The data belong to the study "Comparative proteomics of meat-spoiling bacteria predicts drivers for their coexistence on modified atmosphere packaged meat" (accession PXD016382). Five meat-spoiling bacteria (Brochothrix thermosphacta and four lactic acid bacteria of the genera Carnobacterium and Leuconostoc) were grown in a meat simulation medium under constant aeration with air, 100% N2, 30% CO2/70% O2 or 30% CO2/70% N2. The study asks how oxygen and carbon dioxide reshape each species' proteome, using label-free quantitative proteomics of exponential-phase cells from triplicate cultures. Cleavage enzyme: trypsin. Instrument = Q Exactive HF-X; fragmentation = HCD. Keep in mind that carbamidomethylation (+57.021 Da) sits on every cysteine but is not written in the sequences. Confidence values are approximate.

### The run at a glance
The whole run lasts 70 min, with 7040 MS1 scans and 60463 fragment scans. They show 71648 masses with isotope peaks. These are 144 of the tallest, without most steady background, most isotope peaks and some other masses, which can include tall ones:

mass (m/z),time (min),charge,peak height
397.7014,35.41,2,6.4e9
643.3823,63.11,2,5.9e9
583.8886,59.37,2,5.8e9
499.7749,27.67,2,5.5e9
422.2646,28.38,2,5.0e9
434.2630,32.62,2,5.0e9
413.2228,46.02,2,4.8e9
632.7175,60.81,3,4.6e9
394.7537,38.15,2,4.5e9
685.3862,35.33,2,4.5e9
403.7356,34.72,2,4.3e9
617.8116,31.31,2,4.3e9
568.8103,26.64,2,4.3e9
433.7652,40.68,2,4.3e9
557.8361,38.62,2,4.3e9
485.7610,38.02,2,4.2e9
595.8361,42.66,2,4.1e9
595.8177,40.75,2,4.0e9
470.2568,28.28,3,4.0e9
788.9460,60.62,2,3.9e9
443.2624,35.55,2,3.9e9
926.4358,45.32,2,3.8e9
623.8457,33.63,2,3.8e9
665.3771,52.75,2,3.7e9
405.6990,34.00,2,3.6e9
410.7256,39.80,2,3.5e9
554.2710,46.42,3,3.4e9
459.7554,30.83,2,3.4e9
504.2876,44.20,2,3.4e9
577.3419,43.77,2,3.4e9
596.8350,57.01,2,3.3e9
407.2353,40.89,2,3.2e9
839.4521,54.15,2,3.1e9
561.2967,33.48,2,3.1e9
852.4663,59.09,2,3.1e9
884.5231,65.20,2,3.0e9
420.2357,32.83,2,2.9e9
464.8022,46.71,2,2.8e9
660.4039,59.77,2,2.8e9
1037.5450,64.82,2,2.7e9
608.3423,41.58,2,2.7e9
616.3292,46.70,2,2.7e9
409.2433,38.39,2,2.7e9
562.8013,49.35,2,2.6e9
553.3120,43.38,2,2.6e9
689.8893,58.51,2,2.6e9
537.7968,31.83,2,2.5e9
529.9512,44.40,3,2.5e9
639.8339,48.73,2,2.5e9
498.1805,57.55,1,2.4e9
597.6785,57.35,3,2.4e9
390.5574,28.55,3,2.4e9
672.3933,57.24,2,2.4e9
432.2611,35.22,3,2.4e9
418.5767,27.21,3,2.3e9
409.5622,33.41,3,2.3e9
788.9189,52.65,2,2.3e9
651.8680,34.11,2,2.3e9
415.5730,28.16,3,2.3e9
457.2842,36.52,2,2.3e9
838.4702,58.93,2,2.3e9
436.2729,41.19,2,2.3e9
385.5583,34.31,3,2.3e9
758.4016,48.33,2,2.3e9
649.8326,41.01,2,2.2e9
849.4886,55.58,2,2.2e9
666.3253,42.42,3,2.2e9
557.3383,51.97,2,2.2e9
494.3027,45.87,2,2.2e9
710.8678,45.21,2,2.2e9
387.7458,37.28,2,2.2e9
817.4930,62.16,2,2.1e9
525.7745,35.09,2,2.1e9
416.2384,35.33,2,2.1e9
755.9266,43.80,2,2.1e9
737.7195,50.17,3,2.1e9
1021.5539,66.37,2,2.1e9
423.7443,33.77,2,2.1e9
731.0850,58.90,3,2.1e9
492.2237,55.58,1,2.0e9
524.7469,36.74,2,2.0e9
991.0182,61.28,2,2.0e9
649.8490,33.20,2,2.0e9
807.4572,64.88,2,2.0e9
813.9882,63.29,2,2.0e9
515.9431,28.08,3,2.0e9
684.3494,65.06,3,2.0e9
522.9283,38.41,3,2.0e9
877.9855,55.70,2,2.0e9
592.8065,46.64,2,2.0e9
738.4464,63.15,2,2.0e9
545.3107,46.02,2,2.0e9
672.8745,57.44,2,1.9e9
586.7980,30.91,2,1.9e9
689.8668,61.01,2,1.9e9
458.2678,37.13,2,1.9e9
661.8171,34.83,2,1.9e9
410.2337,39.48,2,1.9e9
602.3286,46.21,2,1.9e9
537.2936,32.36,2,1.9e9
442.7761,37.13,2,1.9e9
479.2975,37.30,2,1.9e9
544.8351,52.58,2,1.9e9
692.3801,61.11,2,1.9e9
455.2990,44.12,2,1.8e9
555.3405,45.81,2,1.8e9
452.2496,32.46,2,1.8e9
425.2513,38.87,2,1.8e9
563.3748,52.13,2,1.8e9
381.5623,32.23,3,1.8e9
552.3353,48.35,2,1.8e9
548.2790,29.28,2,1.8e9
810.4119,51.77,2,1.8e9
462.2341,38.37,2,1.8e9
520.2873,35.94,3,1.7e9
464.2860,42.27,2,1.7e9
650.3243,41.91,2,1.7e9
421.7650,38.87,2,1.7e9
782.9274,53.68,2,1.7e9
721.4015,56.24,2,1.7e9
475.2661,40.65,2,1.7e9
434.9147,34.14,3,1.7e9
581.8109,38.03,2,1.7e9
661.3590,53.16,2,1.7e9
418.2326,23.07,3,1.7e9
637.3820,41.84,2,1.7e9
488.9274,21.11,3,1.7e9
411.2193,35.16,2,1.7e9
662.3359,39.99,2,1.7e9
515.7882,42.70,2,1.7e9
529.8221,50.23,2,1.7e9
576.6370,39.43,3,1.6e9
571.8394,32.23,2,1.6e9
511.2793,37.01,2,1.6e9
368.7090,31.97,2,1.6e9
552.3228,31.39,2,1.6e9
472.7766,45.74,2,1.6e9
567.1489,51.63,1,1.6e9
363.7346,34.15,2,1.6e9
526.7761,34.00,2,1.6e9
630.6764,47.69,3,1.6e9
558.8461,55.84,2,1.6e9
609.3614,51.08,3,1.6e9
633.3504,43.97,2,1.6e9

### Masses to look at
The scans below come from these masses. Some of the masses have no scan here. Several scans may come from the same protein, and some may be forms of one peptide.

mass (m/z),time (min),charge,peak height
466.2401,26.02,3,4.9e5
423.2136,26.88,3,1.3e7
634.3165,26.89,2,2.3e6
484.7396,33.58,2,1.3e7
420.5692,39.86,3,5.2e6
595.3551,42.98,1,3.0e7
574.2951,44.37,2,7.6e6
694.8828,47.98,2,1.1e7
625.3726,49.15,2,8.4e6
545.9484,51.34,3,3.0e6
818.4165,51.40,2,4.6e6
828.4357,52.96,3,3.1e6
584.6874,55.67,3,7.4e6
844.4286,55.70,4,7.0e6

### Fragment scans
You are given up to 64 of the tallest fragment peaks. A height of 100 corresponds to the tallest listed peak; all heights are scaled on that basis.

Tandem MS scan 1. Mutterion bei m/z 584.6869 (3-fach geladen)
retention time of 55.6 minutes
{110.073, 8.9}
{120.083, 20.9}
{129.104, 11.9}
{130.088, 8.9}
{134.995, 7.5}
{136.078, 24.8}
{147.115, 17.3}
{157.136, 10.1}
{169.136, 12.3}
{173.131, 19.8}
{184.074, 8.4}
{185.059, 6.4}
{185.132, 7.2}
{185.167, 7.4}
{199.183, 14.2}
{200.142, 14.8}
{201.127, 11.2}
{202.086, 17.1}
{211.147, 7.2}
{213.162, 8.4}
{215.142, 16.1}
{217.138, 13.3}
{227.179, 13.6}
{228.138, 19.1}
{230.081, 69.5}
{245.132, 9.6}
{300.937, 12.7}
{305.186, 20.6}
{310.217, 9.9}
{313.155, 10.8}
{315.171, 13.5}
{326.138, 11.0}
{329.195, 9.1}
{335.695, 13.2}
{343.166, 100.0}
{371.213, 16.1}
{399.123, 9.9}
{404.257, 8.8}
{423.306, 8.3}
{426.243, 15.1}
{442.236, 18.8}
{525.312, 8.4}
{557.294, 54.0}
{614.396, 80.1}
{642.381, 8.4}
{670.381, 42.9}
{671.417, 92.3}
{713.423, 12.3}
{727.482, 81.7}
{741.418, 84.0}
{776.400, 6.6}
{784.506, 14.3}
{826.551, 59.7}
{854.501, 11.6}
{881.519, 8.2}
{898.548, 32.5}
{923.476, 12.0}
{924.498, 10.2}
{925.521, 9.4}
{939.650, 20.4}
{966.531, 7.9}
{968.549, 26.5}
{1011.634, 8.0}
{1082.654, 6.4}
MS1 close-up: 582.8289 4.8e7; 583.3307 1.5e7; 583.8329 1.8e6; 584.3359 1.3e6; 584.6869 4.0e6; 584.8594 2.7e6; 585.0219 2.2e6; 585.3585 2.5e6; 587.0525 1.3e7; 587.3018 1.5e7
Interpretation: RTAPMLALNLPNTLVK (confident, 99%)
Identified fragments: y1-H2O at 129.104, y1-NH3 at 130.088, y1 at 147.115, int PNT at 313.155, b3 at 329.195, b6²⁺ at 335.695, b7²⁺ at 371.213, int LPNT at 426.243, int PNTLV at 525.312, b5 at 557.294, a6 at 642.381, b6 at 670.381, y6 at 671.417, a7 at 713.423, b7 at 741.418, y7 at 784.506, b8 at 854.501, y8-NH3 at 881.519, y8 at 898.548, b9 at 968.549, y9 at 1011.634
Further peaks fit a co-eluting peptide: NDLVLPLVTGK, charge 2, m/z 584.86; its peaks: b2 at 230.081, y3 at 305.186, b3 at 343.166, y4 at 404.257, b4 at 442.236, y6 at 614.396, y7 at 727.482, y8 at 826.551

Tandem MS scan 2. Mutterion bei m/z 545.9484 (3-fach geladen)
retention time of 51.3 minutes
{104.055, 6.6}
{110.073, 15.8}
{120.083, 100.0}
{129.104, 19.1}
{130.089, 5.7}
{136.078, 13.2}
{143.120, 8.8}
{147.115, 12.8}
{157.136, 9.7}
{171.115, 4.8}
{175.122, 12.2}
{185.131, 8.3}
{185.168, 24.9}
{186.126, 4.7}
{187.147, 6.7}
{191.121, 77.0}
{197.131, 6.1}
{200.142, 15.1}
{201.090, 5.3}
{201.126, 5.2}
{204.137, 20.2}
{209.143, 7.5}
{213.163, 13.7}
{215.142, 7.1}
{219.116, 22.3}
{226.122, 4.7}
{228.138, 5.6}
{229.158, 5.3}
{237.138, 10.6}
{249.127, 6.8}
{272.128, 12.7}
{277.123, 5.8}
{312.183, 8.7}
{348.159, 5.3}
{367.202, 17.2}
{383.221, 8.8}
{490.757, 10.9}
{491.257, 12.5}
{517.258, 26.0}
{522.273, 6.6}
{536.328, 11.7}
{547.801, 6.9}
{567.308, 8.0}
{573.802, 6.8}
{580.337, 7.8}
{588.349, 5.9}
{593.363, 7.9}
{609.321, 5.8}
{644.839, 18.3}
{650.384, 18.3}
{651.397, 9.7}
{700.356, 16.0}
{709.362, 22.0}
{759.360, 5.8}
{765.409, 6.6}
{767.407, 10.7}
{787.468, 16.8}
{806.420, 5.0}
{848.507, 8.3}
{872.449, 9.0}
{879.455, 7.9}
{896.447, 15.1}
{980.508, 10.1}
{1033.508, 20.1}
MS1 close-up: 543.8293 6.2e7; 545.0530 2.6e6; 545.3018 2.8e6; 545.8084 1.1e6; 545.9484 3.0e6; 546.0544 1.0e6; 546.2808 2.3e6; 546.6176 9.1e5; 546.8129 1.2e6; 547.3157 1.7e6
Interpretation: AFEAAIHEAESIYGK (confident, 99%)
Identified fragments: H immonium at 110.073, F immonium at 120.083, y1-H2O at 129.104, y1-NH3 at 130.089, Y immonium at 136.078, y1 at 147.115, int AI-CO at 157.136, int AI at 185.131, y2-H2O at 186.126, a2 at 191.121, int EA at 201.090, int SI at 201.126, y2 at 204.137, b2 at 219.116, int FE-CO at 249.127, int EAA at 272.128, int FE at 277.123, b3 at 348.159, y3 at 367.202, y9²⁺ at 517.258, y10²⁺ at 573.802, y11²⁺ at 609.321, y12²⁺ at 644.839, y13-H2O²⁺ at 700.356, y13²⁺ at 709.362, y7 at 767.407, y8 at 896.447, y9 at 1033.508

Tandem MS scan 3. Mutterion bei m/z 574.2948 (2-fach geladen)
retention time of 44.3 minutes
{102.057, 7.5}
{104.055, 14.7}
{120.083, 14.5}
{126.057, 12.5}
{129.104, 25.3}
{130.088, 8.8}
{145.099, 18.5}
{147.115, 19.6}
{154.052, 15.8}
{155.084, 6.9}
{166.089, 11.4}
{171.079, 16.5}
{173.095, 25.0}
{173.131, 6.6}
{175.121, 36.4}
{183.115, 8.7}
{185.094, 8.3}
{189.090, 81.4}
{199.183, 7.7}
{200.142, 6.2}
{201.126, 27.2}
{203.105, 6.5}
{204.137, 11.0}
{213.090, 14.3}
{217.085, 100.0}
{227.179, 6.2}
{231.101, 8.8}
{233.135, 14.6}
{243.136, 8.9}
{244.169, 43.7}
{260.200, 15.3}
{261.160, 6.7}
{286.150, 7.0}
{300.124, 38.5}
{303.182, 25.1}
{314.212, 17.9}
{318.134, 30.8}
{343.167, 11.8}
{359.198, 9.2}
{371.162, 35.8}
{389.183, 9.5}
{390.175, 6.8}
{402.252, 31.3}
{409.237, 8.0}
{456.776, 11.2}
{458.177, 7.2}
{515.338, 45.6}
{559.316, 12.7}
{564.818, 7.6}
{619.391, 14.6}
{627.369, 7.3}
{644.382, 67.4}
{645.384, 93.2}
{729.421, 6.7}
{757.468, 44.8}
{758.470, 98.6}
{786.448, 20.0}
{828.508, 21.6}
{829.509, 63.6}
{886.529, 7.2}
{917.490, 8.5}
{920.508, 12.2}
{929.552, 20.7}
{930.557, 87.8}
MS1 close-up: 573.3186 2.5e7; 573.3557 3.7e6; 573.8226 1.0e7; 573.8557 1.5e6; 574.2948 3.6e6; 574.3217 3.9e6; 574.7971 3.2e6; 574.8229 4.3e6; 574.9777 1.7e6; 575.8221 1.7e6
Interpretation: ETMGGISLDPK (probable, 90%)
Identified fragments: a1 at 102.057, M immonium at 104.055, y1-H2O at 129.104, y1-NH3 at 130.088, y1 at 147.115, a2 at 203.105, b2-H2O at 213.090, b2 at 231.101, y2 at 244.169, y3 at 359.198, b5-H2O at 458.177, y5 at 559.316, y7 at 729.421, y8 at 786.448, y9 at 917.490
Further peaks fit a co-eluting peptide: SETALELVQR, charge 2, m/z 573.32; its peaks: y1 at 175.121, b2 at 217.085, y2 at 303.182, b3 at 318.134, y3 at 402.252, y4 at 515.338, y5 at 644.382, y6 at 757.468, y7 at 828.508, y8 at 929.552

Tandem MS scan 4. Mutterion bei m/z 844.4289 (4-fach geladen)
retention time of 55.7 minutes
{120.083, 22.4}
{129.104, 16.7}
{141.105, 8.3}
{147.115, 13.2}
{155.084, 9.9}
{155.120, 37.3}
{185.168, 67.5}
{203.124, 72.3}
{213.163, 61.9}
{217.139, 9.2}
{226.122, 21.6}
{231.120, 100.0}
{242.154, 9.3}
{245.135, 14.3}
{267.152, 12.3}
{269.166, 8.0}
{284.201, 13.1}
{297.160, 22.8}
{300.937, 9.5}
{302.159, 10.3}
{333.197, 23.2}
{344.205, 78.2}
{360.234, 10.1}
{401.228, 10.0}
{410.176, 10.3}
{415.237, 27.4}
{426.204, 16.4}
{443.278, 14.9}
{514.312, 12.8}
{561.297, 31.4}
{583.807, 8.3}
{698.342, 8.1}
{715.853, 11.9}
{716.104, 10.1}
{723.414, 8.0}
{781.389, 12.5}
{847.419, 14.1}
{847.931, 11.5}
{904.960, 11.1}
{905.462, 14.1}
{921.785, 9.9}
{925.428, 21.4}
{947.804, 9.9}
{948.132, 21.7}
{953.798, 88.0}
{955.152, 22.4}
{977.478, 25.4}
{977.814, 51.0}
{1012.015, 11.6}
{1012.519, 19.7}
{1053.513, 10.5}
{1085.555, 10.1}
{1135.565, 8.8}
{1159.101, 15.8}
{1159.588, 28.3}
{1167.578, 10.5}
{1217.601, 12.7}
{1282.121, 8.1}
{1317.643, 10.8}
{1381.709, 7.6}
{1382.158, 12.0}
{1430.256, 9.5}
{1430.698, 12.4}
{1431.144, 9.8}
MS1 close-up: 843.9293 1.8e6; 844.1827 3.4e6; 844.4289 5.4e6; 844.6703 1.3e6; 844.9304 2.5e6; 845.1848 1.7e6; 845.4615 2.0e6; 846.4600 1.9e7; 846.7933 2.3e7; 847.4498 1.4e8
Interpretation: VMLVAPGAAETELLQHTTDNDIKEGYNEWK with an M+2 precursor (probable, 90%)
Identified fragments: y1-H2O at 129.104, y1 at 147.115, a2 at 203.124, int APG at 226.122, b2 at 231.120, int LVA at 284.201, int APGA at 297.160, y2 at 333.197, b3 at 344.205, int PGAAE at 426.204, b4 at 443.278, b5 at 514.312, y9²⁺ at 583.807, y11²⁺ at 698.342, y15²⁺ at 925.428, y25³⁺ at 953.798, y26³⁺ at 977.478, y26³⁺+i at 977.814, y8 at 1053.513, y20²⁺ at 1217.601, y21²⁺ at 1282.121, y22²⁺ at 1317.643

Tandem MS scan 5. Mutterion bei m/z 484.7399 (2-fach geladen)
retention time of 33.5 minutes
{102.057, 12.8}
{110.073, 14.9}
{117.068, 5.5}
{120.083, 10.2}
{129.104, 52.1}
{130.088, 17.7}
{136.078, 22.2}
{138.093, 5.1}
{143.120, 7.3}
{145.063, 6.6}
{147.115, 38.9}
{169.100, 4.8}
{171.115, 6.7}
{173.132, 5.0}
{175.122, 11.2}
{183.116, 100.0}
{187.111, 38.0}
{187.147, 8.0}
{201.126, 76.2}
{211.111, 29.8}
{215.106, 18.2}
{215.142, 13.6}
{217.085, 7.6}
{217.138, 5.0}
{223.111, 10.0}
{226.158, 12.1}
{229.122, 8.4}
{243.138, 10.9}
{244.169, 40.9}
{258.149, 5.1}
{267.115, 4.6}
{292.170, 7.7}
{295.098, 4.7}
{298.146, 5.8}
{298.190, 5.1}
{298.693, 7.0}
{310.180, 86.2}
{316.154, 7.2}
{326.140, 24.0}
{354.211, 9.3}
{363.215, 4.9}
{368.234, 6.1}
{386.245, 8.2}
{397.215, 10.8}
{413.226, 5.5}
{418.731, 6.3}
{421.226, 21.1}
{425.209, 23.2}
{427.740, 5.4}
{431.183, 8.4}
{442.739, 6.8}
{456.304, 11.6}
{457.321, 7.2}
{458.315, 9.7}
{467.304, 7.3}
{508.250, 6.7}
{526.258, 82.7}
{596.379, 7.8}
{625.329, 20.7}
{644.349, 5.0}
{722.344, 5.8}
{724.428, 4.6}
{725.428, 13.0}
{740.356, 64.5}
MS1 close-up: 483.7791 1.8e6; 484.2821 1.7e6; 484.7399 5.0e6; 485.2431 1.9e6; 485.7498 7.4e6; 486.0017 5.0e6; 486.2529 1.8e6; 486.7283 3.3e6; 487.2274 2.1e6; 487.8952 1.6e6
Interpretation: EVDVTDYK (confident, 99%)
Identified fragments: a1 at 102.057, y1-H2O at 129.104, y1-NH3 at 130.088, Y immonium at 136.078, y1 at 147.115, int VD-CO at 187.111, a2 at 201.126, b2-H2O at 211.111, int VD at 215.106, int TD at 217.085, b2 at 229.122, y2-H2O at 292.170, y2 at 310.180, a3 at 316.154, b3-H2O at 326.140, y3 at 425.209, int DVTD at 431.183, y4-H2O at 508.250, y4 at 526.258, y5 at 625.329, y6-H2O at 722.344, y6 at 740.356

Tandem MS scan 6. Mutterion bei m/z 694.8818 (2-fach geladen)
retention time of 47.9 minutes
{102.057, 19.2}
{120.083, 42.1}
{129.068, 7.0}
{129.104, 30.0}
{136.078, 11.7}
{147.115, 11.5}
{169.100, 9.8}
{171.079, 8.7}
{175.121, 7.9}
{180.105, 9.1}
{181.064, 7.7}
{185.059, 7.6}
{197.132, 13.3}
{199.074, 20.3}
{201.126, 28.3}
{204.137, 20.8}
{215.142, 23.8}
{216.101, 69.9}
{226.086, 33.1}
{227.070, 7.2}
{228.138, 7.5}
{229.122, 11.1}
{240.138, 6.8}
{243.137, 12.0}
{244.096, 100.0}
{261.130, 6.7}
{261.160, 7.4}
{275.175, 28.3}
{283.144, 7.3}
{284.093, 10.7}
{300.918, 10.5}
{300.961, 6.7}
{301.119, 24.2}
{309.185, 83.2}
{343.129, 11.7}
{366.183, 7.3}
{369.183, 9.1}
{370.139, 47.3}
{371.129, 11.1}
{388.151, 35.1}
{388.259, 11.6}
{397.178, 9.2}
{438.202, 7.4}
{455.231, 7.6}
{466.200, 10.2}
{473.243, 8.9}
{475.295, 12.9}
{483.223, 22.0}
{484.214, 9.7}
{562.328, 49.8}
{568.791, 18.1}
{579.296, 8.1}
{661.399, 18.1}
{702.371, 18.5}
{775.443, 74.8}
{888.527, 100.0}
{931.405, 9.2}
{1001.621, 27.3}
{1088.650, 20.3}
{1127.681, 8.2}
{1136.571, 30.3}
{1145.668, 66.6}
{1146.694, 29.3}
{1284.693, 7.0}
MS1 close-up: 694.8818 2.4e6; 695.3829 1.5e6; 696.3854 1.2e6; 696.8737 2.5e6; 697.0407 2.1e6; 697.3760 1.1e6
Interpretation: NEGSIINVSSIAGK (confident, 99%)
Identified fragments: E immonium at 102.057, int AG at 129.068, y1-H2O at 129.104, y1 at 147.115, int SI at 201.126, y2 at 204.137, a2 at 216.101, b2-H2O at 226.086, b2-NH3 at 227.070, int IN at 228.138, b2 at 244.096, y3 at 275.175, b3-NH3 at 284.093, b3 at 301.119, b4-H2O at 370.139, b4-NH3 at 371.129, b4 at 388.151, y4 at 388.259, y5 at 475.295, b5-H2O at 483.223, b5-NH3 at 484.214, y6 at 562.328, y7 at 661.399, y8 at 775.443, y9 at 888.527, y10 at 1001.621, y11 at 1088.650, y12 at 1145.668

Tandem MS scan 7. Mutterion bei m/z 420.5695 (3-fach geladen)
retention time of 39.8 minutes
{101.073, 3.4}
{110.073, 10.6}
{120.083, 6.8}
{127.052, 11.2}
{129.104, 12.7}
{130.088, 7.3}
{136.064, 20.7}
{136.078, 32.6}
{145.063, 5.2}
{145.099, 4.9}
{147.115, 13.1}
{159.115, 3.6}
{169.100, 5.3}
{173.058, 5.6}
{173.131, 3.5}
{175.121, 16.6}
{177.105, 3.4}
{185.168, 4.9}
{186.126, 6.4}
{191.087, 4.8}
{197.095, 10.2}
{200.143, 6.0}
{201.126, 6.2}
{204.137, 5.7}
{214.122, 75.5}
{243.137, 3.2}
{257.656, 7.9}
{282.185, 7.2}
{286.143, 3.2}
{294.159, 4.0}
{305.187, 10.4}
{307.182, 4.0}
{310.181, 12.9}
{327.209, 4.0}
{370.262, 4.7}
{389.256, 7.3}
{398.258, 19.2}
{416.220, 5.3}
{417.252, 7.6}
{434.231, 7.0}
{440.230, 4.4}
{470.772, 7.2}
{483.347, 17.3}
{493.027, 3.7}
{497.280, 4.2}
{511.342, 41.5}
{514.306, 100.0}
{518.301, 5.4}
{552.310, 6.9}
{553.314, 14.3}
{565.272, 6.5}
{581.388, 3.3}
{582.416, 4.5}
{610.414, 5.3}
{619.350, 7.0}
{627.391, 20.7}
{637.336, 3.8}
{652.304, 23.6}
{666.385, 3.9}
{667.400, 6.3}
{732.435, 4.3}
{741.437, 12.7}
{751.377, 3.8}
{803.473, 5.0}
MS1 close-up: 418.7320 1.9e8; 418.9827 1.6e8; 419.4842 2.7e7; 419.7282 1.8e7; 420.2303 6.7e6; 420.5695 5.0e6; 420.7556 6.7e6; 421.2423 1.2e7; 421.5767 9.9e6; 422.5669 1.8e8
Interpretation: YGVHALTETIR (probable, 90%)
Identified fragments: H immonium at 110.073, Y immonium at 136.078, y1 at 175.121, y3-H2O²⁺ at 186.126, y5²⁺ at 310.181, y3 at 389.256, y8²⁺ at 470.772, y4 at 518.301, y5 at 619.350, y6 at 732.435, y7 at 803.473

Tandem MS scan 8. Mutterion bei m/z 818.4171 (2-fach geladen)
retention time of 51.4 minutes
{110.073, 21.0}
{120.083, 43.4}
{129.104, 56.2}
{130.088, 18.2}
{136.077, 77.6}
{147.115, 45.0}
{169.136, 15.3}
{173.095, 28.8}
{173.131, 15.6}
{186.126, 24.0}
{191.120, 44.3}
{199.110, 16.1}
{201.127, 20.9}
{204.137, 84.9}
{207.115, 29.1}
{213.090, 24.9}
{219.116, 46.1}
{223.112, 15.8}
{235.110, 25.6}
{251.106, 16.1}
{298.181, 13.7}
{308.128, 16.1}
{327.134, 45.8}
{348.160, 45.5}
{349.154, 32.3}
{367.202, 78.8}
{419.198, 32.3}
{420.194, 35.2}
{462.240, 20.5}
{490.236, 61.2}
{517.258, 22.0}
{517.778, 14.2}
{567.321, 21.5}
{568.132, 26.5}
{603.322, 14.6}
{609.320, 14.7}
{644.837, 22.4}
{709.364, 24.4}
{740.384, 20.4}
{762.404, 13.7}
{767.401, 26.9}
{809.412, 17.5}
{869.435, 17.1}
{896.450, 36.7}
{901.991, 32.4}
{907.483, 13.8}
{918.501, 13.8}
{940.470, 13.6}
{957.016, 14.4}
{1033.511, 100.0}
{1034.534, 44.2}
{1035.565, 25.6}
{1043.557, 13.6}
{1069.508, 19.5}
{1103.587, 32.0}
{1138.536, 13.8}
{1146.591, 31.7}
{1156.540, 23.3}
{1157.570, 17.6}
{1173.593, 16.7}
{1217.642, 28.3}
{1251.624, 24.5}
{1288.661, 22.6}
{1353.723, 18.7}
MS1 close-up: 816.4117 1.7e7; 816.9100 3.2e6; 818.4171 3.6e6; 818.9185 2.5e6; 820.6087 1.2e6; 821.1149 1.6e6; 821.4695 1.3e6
Same neutral mass as scan 2, in a different charge state and at about the same time. The peaks in common include scan 2's y3, y7, y8, y9, y9²⁺, y11²⁺, y12²⁺ and y13²⁺.
Interpretation: AFEAAIHEAESIYGK (confident, 99%)
Identified fragments: H immonium at 110.073, F immonium at 120.083, y1-H2O at 129.104, y1-NH3 at 130.088, Y immonium at 136.077, y1 at 147.115, int SI-CO at 173.131, y2-H2O at 186.126, a2 at 191.120, int SI at 201.127, y2 at 204.137, b2 at 219.116, b3 at 348.160, y3 at 367.202, b4 at 419.198, a5 at 462.240, b5 at 490.236, y9²⁺ at 517.258, y5 at 567.321, b6 at 603.322, y11²⁺ at 609.320, y12²⁺ at 644.837, y13²⁺ at 709.364, b7 at 740.384, y7 at 767.401, precursor-H2O²⁺ at 809.412, b8 at 869.435, y8 at 896.450, b9 at 940.470, y9 at 1033.511, b10 at 1069.508, b11-H2O at 1138.536, y10 at 1146.591, b11 at 1156.540, y11 at 1217.642, b12-H2O at 1251.624, y12 at 1288.661

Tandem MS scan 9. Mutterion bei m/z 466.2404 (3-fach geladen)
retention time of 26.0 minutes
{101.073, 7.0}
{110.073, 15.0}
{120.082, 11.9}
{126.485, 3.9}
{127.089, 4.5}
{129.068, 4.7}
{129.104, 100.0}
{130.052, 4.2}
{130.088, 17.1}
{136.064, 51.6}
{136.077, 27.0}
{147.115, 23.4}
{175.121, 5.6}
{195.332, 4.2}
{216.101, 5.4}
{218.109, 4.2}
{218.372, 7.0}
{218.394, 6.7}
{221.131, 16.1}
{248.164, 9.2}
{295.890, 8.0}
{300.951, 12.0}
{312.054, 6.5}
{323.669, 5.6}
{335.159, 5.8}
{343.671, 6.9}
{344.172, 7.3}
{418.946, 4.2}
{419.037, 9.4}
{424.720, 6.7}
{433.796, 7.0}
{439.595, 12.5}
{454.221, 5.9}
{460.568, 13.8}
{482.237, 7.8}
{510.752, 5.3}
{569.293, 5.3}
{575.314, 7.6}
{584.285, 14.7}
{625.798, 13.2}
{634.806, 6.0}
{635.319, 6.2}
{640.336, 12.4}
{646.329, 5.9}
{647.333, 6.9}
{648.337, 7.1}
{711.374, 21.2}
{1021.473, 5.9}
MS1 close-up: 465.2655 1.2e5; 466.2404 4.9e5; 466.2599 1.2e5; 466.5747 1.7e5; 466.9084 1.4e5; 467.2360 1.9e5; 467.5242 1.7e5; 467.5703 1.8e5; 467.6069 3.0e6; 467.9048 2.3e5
Interpretation: KTFGN[Deamidated]HAAYSATK (confident, 98%)
Identified fragments: H immonium at 110.073, F immonium at 120.082, y1-H2O at 129.104, y1-NH3 at 130.088, Y immonium at 136.077, y1 at 147.115, y2 at 248.164, b6-NH3²⁺ at 335.159, b6²⁺ at 343.671, y8²⁺ at 424.720, precursor-NH3³⁺ at 460.568, y9²⁺ at 482.237, y10²⁺ at 510.752, y5 at 569.293, y11²⁺ at 584.285, b12²⁺ at 625.798, y12²⁺ at 634.806, y6 at 640.336, y7 at 711.374

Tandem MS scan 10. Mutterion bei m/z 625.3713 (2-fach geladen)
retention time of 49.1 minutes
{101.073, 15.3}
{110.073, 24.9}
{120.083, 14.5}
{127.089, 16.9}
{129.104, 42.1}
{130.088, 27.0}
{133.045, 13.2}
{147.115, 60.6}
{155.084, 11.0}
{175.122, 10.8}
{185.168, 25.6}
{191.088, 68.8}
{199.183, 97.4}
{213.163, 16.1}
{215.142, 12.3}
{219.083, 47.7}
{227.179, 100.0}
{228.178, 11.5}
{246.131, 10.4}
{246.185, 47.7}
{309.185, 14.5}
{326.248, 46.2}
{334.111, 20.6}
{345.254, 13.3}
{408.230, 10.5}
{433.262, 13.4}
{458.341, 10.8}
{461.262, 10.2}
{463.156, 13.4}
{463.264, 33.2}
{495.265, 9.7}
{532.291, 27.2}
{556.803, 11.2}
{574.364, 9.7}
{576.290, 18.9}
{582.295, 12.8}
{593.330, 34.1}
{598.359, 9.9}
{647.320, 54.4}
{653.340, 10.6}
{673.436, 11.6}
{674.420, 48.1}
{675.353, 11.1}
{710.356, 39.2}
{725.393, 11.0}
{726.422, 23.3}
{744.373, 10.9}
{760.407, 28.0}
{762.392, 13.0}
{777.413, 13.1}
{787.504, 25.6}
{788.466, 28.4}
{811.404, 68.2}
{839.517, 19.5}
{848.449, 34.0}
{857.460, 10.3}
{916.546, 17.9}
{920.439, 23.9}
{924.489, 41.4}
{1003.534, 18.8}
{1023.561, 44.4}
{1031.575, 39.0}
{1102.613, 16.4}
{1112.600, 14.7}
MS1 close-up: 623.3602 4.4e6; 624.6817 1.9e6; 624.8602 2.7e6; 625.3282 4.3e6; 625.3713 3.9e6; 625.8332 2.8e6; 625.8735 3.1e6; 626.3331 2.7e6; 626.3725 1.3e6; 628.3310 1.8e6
Interpretation: LIVITGASSGFGK (confident, 99%)
Identified fragments: F immonium at 120.083, y1-H2O at 129.104, y1-NH3 at 130.088, y1 at 147.115, a2 at 199.183, b2 at 227.179, b3 at 326.248, y4 at 408.230, y5 at 495.265, y6 at 582.295, y7 at 653.340, y8 at 710.356, y9 at 811.404, y10 at 924.489, y11 at 1023.561
Further peaks fit a co-eluting peptide: M[Oxidation]ADELSELVVK, charge 2, m/z 625.33; its peaks: b2 at 219.083, y2 at 246.185, b3 at 334.111, y3 at 345.254, y4 at 458.341, b4 at 463.156, y6 at 674.420, y7 at 787.504, y8 at 916.546, y9 at 1031.575, y10 at 1102.613

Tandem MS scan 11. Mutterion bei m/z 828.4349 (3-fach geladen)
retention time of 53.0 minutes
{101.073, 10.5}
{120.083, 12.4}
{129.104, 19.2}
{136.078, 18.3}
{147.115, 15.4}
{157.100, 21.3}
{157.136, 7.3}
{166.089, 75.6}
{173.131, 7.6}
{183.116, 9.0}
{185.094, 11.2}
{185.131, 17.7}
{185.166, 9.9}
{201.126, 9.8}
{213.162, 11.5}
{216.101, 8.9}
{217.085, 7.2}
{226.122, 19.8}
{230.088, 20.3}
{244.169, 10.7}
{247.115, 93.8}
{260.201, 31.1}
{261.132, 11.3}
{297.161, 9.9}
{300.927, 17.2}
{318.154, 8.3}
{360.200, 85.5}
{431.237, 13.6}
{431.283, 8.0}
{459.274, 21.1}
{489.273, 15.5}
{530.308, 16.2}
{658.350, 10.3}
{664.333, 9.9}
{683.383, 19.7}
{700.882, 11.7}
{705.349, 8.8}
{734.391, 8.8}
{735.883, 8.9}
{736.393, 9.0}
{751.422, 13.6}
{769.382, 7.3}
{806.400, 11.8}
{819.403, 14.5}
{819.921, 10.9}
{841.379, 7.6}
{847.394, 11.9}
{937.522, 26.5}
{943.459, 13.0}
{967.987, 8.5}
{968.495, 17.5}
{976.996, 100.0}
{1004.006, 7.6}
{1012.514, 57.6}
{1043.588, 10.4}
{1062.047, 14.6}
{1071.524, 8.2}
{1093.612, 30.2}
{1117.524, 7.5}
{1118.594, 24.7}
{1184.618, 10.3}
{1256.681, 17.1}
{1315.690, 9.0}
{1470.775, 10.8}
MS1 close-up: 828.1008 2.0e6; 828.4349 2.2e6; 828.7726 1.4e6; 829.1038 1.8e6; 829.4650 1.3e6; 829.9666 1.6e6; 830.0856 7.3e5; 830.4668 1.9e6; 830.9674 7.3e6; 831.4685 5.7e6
Interpretation: VM[Oxidation]LVAPGAAETELLQHTTDNDIK with an M+1 precursor (confident, 99%)
Identified fragments: Q immonium at 101.073, y1-H2O at 129.104, y1 at 147.115, b2-CH4SO at 183.116, int LV-CO at 185.166, int LV at 213.162, int TD at 217.085, int APG at 226.122, b2 at 247.115, y2 at 260.201, int M[Oxidation]L at 261.132, int APGA at 297.161, b3 at 360.200, int M[Oxidation]LVA at 431.237, b4 at 459.274, y4 at 489.273, b5 at 530.308, y6 at 705.349, y7 at 806.400, y14-H2O²⁺ at 819.921, y8 at 943.459, y18-H2O²⁺ at 967.987, y18-H2O²⁺+i at 968.495, y18²⁺ at 976.996, y19-NH3²⁺ at 1004.006, y19²⁺ at 1012.514, y20²⁺ at 1062.047, y9 at 1071.524, y21²⁺ at 1118.594

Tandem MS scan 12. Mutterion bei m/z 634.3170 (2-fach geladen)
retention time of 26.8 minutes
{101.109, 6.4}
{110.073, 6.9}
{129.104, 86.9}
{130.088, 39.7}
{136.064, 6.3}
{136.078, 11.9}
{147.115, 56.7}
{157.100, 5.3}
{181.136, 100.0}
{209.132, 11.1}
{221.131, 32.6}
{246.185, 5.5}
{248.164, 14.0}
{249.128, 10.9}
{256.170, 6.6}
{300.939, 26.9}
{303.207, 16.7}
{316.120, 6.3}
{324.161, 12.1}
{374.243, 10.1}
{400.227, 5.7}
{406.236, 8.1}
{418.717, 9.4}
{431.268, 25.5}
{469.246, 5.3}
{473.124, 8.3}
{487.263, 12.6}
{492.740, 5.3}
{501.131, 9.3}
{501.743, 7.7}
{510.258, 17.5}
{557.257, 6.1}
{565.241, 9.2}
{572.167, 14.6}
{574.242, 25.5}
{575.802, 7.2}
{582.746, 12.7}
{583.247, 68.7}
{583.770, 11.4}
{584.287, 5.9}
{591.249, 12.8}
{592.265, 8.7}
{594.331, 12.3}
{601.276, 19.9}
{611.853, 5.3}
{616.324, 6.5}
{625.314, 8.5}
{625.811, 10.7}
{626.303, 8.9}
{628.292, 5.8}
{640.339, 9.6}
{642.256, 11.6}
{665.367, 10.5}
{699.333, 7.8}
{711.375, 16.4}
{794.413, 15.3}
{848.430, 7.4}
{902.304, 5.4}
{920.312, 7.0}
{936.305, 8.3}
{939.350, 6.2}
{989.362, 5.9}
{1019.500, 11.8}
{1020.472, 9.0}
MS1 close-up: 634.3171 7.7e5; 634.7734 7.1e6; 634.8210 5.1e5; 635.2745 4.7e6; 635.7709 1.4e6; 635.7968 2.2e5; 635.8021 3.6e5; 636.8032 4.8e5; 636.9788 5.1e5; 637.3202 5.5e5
Compared with scan 9, the neutral mass is about 129.08 Da lighter. Recurring here: that scan's y1, y2, y6 and y7.
Interpretation: TFGNHAAYSATK (confident, 99%)
Identified fragments: K immonium at 101.109, H immonium at 110.073, y1-H2O at 129.104, y1-NH3 at 130.088, Y immonium at 136.078, y1 at 147.115, a2 at 221.131, y2 at 248.164, b2 at 249.128, y4 at 406.236, y10-NH3²⁺ at 501.743, y10²⁺ at 510.258, b5 at 557.257, precursor-H2O²⁺ at 625.314, precursor-NH3²⁺ at 625.811, b6 at 628.292, y6 at 640.339, b7 at 699.333, y7 at 711.375, y8 at 848.430, y10 at 1019.500, b10 at 1020.472

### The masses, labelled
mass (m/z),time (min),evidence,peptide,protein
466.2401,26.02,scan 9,KTFGN[Deamidated]HAAYSATK,Oxidoreductase (A0A2X0S1G7)
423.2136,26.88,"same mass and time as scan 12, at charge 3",TFGNHAAYSATK,Oxidoreductase (A0A2X0S1G7)
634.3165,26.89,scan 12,TFGNHAAYSATK,Oxidoreductase (A0A2X0S1G7)
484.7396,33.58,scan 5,EVDVTDYK,Oxidoreductase (A0A2X0S1G7)
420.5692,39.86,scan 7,YGVHALTETIR,Oxidoreductase (A0A2X0S1G7)
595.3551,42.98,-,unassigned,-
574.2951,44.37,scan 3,ETMGGISLDPK,Oxidoreductase (A0A2X0S1G7)
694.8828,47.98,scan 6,NEGSIINVSSIAGK,Oxidoreductase (A0A2X0S1G7)
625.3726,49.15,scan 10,LIVITGASSGFGK,Oxidoreductase (A0A2X0S1G7)
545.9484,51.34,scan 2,AFEAAIHEAESIYGK,Oxidoreductase (A0A2X0S1G7)
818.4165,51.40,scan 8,AFEAAIHEAESIYGK,Oxidoreductase (A0A2X0S1G7)
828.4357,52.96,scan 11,VM[Oxidation]LVAPGAAETELLQHTTDNDIK with an M+1 precursor,Oxidoreductase (A0A2X0S1G7)
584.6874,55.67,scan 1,RTAPMLALNLPNTLVK,Oxidoreductase (A0A2X0S1G7)
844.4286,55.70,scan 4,VMLVAPGAAETELLQHTTDNDIKEGYNEWK with an M+2 precursor,Oxidoreductase (A0A2X0S1G7)

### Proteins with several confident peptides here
- Scans 1, 2, 3, 4, 5, 6, 7, 8, 9, 10, 11 and 12: 11 peptides of Oxidoreductase (BTBSAS_20087, A0A2X0S1G7). These scans cover residues 4-16, 35-73, 123-160 and 170-210 of its 240 residues.